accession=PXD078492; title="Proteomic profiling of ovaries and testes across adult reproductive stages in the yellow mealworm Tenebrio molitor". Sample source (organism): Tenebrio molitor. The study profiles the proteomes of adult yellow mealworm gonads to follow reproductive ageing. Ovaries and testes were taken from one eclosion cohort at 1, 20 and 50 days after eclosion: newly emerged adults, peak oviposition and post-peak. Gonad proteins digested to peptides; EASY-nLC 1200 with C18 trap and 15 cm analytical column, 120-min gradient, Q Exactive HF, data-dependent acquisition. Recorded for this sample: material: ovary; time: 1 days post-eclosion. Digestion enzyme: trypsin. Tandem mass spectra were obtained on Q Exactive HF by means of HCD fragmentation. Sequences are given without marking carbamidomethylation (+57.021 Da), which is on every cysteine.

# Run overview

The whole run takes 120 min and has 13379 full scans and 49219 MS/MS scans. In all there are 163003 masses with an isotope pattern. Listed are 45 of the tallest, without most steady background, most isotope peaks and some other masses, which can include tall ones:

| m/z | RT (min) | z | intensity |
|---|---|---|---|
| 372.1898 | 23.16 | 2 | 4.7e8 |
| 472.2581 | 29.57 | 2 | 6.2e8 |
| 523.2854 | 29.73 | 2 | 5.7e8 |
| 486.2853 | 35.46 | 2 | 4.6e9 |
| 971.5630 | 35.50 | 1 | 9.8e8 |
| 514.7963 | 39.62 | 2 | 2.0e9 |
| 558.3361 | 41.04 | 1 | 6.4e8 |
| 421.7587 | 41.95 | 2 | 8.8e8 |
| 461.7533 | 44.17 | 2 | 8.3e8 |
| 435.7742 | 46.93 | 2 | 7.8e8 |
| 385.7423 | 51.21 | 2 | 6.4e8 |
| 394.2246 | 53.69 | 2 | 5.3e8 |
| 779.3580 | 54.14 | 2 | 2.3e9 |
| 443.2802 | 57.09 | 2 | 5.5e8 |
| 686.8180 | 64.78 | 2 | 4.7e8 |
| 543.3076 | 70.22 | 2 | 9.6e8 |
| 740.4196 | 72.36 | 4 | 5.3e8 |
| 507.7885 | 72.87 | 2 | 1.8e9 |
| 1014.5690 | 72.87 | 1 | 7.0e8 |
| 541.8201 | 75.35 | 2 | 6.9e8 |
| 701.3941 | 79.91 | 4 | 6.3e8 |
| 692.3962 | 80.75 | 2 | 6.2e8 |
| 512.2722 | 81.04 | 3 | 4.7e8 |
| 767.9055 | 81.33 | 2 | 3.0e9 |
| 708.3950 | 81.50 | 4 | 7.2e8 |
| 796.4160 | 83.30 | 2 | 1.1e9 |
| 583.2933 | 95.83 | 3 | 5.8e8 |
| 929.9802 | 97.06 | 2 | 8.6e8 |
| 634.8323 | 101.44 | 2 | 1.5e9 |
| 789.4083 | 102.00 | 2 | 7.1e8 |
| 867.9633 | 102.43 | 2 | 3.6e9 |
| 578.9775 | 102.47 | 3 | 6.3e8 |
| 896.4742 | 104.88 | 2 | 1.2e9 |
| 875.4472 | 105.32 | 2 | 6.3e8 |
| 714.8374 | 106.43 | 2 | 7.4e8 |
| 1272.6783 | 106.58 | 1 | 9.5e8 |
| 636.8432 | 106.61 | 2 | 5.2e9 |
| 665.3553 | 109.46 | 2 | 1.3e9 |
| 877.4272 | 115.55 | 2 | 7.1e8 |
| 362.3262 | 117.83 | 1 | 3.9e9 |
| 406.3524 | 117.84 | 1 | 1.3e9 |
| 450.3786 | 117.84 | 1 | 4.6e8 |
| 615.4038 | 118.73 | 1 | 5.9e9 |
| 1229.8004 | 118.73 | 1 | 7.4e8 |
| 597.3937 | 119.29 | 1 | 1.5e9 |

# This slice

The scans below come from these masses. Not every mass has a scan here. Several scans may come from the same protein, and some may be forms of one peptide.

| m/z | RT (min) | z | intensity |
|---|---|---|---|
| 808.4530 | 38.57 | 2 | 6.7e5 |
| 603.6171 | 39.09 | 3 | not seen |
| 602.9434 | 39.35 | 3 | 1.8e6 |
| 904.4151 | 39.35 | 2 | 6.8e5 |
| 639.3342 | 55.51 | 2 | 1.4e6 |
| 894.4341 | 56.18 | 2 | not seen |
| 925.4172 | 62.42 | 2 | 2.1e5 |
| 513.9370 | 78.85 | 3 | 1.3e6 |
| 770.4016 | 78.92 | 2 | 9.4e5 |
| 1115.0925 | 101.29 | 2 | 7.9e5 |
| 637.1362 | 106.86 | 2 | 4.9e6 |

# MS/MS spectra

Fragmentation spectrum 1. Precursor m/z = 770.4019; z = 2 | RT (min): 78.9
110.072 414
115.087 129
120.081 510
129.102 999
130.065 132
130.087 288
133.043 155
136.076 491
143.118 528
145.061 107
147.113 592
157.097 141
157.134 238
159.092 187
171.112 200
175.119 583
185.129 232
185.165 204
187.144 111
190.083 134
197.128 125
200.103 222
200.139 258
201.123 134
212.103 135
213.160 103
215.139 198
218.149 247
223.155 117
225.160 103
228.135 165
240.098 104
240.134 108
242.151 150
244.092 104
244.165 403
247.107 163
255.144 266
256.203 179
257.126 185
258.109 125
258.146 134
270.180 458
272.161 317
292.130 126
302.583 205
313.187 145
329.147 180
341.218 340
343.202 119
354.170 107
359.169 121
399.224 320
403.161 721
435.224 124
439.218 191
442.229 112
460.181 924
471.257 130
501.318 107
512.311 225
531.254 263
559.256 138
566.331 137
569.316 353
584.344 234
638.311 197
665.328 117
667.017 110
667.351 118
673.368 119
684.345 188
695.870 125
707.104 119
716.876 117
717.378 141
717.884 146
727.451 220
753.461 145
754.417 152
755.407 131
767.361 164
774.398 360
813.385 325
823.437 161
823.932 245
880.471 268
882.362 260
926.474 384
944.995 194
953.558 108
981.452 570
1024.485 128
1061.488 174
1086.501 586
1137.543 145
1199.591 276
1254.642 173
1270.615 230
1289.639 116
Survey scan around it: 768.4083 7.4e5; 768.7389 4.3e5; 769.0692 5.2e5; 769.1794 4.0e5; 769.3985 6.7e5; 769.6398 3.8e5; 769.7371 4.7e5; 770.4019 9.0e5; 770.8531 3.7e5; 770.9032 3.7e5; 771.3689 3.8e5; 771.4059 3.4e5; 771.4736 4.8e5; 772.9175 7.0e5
Leading candidate: GVIALCLEDGSIHR
Posterior probability: 99%
From: Succinate dehydrogenase [ubiquinone] flavoprotein subunit, mitochondrial (GEV33_012372, A0A8J6L3J6)
Assignments: 129.102 a2, 1086.501 y9, 175.119 y1, 270.180 b3, 110.072 H immonium, 926.474 y8, 569.316 y5, 341.218 b4, 813.385 y7, 1199.591 y10, 1270.615 y11, 684.345 y6, 133.043 C(cam) immonium, 157.097 b2, 258.146 GSI internal, 240.134 GSI-18 internal

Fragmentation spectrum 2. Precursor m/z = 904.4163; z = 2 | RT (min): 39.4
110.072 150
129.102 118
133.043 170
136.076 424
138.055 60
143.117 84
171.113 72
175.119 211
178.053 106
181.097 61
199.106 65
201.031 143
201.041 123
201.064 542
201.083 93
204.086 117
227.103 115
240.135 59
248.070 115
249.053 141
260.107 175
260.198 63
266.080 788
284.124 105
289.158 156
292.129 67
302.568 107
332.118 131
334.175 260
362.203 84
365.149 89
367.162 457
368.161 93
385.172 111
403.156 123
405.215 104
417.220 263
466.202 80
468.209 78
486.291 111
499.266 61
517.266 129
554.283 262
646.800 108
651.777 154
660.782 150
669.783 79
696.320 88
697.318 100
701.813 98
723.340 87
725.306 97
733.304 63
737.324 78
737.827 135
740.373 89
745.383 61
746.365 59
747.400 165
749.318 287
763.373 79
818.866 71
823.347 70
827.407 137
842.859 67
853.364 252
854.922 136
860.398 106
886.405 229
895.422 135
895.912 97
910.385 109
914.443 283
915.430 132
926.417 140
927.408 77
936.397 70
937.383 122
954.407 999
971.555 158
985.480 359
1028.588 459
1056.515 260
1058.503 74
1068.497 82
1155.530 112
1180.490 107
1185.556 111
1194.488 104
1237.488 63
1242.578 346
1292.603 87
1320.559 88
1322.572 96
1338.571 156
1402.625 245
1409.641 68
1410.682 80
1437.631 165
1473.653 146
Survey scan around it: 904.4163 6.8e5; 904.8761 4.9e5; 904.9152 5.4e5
Leading candidate: GLYACGEAASSSVHGANR with an M+1 precursor
Posterior probability: 99%
From: Succinate dehydrogenase [ubiquinone] flavoprotein subunit, mitochondrial (GEV33_012372, A0A8J6L3J6)
Assignments: 136.076 Y immonium, 985.480 y10, 1242.578 y13, 914.443 y9, 417.220 y4, 554.283 y5, 1056.515 y11, 334.175 b3, 1402.625 y14, 175.119 y1, 133.043 C(cam) immonium, 289.158 y2, 110.072 H immonium, 1473.653 y15, 827.407 y8, 737.827 y15(2+)+i, 1185.556 y12, 405.215 b4, 701.813 y14(2+), 740.373 y7, 723.340 y7-17, 143.117 a2, 737.324 y15(2+), 171.113 b2, 818.866 y16(2+), 733.304 b7-18

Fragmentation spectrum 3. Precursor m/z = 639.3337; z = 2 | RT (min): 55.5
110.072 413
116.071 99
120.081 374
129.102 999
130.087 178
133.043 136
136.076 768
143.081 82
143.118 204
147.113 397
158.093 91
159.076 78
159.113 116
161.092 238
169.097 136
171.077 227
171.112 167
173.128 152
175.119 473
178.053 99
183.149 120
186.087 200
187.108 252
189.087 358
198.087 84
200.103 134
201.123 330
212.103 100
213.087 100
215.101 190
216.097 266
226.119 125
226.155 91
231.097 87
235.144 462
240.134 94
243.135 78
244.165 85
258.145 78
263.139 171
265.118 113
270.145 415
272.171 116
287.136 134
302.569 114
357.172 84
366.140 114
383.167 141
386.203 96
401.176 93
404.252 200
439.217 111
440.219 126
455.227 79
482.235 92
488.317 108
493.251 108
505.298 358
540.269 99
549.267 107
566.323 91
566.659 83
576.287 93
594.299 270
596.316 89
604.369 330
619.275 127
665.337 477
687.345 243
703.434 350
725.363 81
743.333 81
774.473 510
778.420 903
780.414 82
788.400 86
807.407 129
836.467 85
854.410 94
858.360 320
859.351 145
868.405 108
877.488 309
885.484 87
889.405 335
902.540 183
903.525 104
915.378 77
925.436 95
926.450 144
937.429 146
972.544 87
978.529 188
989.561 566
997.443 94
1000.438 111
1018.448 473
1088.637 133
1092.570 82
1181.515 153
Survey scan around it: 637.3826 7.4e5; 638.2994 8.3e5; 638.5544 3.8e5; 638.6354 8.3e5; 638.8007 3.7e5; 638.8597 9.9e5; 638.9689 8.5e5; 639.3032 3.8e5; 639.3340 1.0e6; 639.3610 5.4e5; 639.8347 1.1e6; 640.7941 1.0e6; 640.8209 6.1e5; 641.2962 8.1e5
Leading candidate: ANNTVLATGGFGR
Posterior probability: 99%
From: Succinate dehydrogenase [ubiquinone] flavoprotein subunit, mitochondrial (GEV33_012372, A0A8J6L3J6)
Assignments: 778.420 y8, 665.337 y7, 175.119 y1, 120.081 F immonium, 877.488 y9, 594.299 y6, 186.087 b2, 978.529 y10, 383.167 b4-18, 493.251 y5, 576.287 y6-18, 401.176 b4, 482.235 b5-18, 158.093 a2, 1092.570 y11
Probable co-eluting peptide: TSVSQAVVTGSLK/2 at m/z 638.86, with 147.113 y1, 189.087 b2, 404.252 y4, 505.298 y5, 604.369 y6, 703.434 y7, 774.473 y8, 989.561 y10, 1088.637 y11

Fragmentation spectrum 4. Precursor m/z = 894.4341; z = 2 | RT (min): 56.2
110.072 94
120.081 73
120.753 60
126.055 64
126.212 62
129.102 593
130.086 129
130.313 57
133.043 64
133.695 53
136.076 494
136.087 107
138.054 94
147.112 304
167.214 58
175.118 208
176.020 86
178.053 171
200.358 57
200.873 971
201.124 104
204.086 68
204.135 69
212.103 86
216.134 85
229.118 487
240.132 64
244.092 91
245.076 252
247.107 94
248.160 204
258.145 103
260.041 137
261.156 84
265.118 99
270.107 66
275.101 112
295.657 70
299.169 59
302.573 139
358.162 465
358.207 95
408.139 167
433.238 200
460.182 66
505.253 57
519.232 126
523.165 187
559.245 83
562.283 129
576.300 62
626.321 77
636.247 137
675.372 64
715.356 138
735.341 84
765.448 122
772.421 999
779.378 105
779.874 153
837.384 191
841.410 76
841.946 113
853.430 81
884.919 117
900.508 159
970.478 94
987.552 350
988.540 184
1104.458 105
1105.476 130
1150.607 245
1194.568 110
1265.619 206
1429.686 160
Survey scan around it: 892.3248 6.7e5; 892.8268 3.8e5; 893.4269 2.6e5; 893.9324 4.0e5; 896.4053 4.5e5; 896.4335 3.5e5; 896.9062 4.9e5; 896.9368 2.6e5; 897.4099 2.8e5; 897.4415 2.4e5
Leading candidate: IDEYDYSKPLEGQTK with an M+2 precursor
Posterior probability: 99%
From: Succinate dehydrogenase [ubiquinone] flavoprotein subunit, mitochondrial (GEV33_012372, A0A8J6L3J6)
Assignments: 772.421 y7, 129.102 y1-18, 136.076 Y immonium, 229.118 b2, 358.162 b3, 987.552 y9, 147.112 y1, 245.076 DE internal, 1150.607 y10, 1265.619 y11, 248.160 y2, 433.238 y4, 523.165 DEYD internal, 408.139 DEY internal, 900.508 y8, 779.874 y13(2+)+i, 636.247 b5, 130.086 y1-17, 562.283 y5, 884.919 parent-17(2+), 779.378 y13(2+), 201.124 a2, 358.207 y3-18, 216.134 SK internal, 675.372 y6

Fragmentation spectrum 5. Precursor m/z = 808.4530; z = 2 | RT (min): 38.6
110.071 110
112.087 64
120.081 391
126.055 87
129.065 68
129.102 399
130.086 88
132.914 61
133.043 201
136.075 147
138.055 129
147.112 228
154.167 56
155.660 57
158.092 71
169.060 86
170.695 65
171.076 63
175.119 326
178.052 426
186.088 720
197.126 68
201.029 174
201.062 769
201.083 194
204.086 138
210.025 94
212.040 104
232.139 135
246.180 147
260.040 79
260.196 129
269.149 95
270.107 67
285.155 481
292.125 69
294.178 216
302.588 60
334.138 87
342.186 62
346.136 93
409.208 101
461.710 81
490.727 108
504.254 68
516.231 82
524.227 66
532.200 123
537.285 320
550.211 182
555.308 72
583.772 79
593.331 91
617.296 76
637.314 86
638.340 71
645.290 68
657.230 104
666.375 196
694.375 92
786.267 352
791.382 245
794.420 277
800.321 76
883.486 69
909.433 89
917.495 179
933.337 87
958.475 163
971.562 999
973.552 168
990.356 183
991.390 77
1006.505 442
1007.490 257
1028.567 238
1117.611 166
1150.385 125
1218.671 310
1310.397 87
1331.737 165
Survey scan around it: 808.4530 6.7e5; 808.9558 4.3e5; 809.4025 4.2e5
Leading candidate: GQVLTTVNNKDTVVK
Posterior probability: 80%
Other possibilities: another sequence or form (prob. 20%)
From: Succinate dehydrogenase [ubiquinone] flavoprotein subunit, mitochondrial (GEV33_012372, A0A8J6L3J6), if the peptide is right
Assignments: 186.088 b2, 285.155 b3, 129.102 y1-18, 1218.671 y11, 147.112 y1, 666.375 y12(2+), 917.495 y8, 1117.611 y10, 1331.737 y12, 246.180 y2, 130.086 y1-17, 169.060 b2-17, 158.092 a2

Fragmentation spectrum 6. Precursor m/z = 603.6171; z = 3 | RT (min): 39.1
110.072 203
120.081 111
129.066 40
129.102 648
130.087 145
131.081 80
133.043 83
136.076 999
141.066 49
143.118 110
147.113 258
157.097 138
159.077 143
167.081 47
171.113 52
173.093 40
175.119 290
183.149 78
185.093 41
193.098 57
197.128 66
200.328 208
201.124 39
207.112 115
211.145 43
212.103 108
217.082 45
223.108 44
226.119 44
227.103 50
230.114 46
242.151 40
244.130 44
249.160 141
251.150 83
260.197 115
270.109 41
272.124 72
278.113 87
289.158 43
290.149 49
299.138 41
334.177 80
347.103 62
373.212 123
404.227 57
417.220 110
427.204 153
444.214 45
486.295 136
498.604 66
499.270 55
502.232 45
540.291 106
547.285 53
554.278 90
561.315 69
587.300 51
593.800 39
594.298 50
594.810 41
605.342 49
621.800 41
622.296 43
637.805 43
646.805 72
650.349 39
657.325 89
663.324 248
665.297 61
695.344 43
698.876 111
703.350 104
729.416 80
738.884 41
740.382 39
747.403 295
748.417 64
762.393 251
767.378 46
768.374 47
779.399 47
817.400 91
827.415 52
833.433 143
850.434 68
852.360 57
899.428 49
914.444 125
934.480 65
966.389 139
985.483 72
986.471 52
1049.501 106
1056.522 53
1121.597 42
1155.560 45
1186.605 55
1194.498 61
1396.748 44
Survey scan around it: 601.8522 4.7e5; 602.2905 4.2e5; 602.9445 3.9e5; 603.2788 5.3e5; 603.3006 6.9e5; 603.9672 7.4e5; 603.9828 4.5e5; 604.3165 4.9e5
Leading candidate: GLYACGEAASSSVHGANR with an M+2 precursor
Posterior probability: 90%
From: Succinate dehydrogenase [ubiquinone] flavoprotein subunit, mitochondrial (GEV33_012372, A0A8J6L3J6)
Assignments: 136.076 Y immonium, 175.119 y1, 110.072 H immonium, 914.444 y9, 417.220 y4, 143.118 a2, 212.103 AAS-18 internal, 554.278 y5, 133.043 C(cam) immonium, 334.177 b3, 272.124 EAA internal, 985.483 y10, 347.103 CGE internal, 1056.522 y11, 827.415 y8, 171.113 b2, 230.114 AAS internal, 622.296 y13(2+)+i, 621.800 y13(2+), 740.382 y7

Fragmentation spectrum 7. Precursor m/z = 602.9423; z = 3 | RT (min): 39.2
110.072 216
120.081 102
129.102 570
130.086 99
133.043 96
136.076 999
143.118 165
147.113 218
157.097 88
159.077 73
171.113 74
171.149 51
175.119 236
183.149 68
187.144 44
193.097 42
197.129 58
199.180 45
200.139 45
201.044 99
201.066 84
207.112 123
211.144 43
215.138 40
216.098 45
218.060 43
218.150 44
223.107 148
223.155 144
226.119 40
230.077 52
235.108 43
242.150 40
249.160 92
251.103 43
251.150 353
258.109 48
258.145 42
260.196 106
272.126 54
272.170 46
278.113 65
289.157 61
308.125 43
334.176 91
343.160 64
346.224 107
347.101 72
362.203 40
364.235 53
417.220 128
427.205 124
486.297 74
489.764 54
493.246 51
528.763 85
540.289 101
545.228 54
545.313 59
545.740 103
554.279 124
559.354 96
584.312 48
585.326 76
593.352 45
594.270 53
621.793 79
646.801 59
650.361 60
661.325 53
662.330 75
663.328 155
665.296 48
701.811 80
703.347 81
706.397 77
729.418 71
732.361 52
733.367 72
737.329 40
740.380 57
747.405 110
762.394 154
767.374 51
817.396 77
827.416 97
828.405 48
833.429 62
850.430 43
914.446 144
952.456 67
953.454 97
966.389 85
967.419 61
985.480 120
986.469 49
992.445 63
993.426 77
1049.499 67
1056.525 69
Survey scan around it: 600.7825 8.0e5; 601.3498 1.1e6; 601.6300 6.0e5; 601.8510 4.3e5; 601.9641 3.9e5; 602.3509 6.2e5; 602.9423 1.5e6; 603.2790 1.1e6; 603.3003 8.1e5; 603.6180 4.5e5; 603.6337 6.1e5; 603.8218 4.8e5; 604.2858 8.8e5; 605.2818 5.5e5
Leading candidate: GLYACGEAASSSVHGANR
Posterior probability: 99%
From: Succinate dehydrogenase [ubiquinone] flavoprotein subunit, mitochondrial (GEV33_012372, A0A8J6L3J6)
Assignments: 136.076 Y immonium, 175.119 y1, 110.072 H immonium, 143.118 a2, 914.446 y9, 417.220 y4, 554.279 y5, 985.480 y10, 827.416 y8, 133.043 C(cam) immonium, 334.176 b3, 528.763 y11(2+), 701.811 y14(2+), 621.793 y13(2+), 171.113 b2, 347.101 CGE internal, 1056.525 y11, 740.380 y7, 272.126 EAA internal, 493.246 y10(2+), 258.109 GEA internal, 737.329 y15(2+)

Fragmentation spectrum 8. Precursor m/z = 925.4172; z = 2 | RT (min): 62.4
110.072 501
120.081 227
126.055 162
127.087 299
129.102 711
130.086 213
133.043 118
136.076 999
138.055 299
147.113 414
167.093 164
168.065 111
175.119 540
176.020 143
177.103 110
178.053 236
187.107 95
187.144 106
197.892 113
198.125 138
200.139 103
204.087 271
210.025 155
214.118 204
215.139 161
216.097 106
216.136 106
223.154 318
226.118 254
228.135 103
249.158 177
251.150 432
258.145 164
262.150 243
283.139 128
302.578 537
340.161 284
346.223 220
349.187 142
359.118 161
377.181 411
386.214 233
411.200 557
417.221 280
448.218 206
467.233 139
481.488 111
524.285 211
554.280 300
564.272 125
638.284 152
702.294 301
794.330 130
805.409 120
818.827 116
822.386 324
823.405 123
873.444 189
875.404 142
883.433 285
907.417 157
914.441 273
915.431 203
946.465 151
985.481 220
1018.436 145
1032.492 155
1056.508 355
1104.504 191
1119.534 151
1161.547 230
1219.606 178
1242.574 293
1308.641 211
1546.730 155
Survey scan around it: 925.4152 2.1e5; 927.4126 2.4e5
Against scan 7, the neutral mass is about 43.01 Da heavier. Recurring here: scan 7's y1, y4, y5, y9, y10 and y11. Moved by the same mass: that scan's b3 to 377.181.
Leading candidate: (carb)-GLYACGEAASSSVHGANR
Posterior probability: 85%
Other possibilities: another sequence or form (prob. 15%)
From: Succinate dehydrogenase [ubiquinone] flavoprotein subunit, mitochondrial (GEV33_012372, A0A8J6L3J6)
Assignments: 136.076 Y immonium, 411.200 SSVH internal, 175.119 y1, 110.072 H immonium, 377.181 b3, 1056.508 y11, 554.280 y5, 1242.574 y13, 417.221 y4, 914.441 y9, 985.481 y10, 448.218 b4, 214.118 b2, 875.404 y17(2+), 349.187 a3, 133.043 C(cam) immonium

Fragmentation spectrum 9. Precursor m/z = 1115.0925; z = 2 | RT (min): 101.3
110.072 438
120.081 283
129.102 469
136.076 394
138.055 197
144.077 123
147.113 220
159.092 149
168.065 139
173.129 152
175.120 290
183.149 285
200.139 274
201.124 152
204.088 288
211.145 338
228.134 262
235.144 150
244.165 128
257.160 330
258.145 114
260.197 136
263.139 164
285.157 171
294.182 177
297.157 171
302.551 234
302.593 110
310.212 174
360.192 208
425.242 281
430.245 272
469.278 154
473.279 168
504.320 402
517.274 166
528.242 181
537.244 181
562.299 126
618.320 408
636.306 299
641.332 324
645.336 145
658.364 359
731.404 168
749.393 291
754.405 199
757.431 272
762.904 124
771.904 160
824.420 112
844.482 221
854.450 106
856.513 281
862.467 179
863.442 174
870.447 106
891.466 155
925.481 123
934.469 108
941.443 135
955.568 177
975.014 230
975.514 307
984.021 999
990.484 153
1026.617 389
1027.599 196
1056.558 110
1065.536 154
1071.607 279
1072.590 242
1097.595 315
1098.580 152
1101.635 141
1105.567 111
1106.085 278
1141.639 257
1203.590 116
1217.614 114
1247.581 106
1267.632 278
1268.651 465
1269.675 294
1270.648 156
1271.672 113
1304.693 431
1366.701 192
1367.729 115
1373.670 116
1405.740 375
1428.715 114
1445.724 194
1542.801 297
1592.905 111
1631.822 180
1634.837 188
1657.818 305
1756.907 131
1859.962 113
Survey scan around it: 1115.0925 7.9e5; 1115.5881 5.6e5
Leading candidate: VYPIVDHTYDAVVVGAGGAGLR
Posterior probability: 99%
From: Succinate dehydrogenase [ubiquinone] flavoprotein subunit, mitochondrial (GEV33_012372, A0A8J6L3J6)
Assignments: 984.021 y20(2+), 110.072 H immonium, 1304.693 y14, 136.076 Y immonium, 1026.617 y12, 1405.740 y15, 658.364 y8, 641.332 y8-17, 975.514 y20-17(2+), 1657.818 y17, 1542.801 y16, 175.120 y1, 856.513 y10, 425.242 PIVD internal, 1106.085 parent-18(2+), 757.431 y9, 228.134 VGA internal, 1141.639 y13, 975.014 y20-18(2+), 360.192 b3, 955.568 y11, 310.212 PIV internal, 285.157 VGAG internal, 473.279 b4, 263.139 b2, 771.904 y16(2+), 1065.536 y21(2+), 235.144 a2, 1756.907 b17, 562.299 PIVDH internal, 762.904 y16-18(2+), 925.481 b8, 1373.670 b12, 1203.590 b10, 824.420 b7, 1056.558 y21-18(2+), 870.447 y18-17(2+)

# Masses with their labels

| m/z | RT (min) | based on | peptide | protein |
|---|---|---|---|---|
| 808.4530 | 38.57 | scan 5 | GQVLTTVNNKDTVVK (uncertain) | Succinate dehydrogenase [ubiquinone] flavoprotein subunit, mitochondrial (A0A8J6L3J6), if the peptide is right |
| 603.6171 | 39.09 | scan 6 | GLYACGEAASSSVHGANR with an M+2 precursor | Succinate dehydrogenase [ubiquinone] flavoprotein subunit, mitochondrial (A0A8J6L3J6) |
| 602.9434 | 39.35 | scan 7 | GLYACGEAASSSVHGANR | Succinate dehydrogenase [ubiquinone] flavoprotein subunit, mitochondrial (A0A8J6L3J6) |
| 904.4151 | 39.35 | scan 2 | GLYACGEAASSSVHGANR with an M+1 precursor | Succinate dehydrogenase [ubiquinone] flavoprotein subunit, mitochondrial (A0A8J6L3J6) |
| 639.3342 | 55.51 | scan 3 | ANNTVLATGGFGR | Succinate dehydrogenase [ubiquinone] flavoprotein subunit, mitochondrial (A0A8J6L3J6) |
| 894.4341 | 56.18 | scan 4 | IDEYDYSKPLEGQTK with an M+2 precursor | Succinate dehydrogenase [ubiquinone] flavoprotein subunit, mitochondrial (A0A8J6L3J6) |
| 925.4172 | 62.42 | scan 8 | (carb)-GLYACGEAASSSVHGANR | Succinate dehydrogenase [ubiquinone] flavoprotein subunit, mitochondrial (A0A8J6L3J6) |
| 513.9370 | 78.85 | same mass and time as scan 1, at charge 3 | GVIALCLEDGSIHR | Succinate dehydrogenase [ubiquinone] flavoprotein subunit, mitochondrial (A0A8J6L3J6) |
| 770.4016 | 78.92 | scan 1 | GVIALCLEDGSIHR | Succinate dehydrogenase [ubiquinone] flavoprotein subunit, mitochondrial (A0A8J6L3J6) |
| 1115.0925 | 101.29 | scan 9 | VYPIVDHTYDAVVVGAGGAGLR | Succinate dehydrogenase [ubiquinone] flavoprotein subunit, mitochondrial (A0A8J6L3J6) |
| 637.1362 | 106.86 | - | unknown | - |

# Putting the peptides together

- Scans 1, 2, 3, 4, 6, 7, 8 and 9: 5 peptides of Succinate dehydrogenase [ubiquinone] flavoprotein subunit, mitochondrial (GEV33_012372, A0A8J6L3J6). These scans cover residues 736-757, 897-910, 913-925, 1098-1115 and 1265-1279 of its 1328 residues. Scan 5 may belong here too.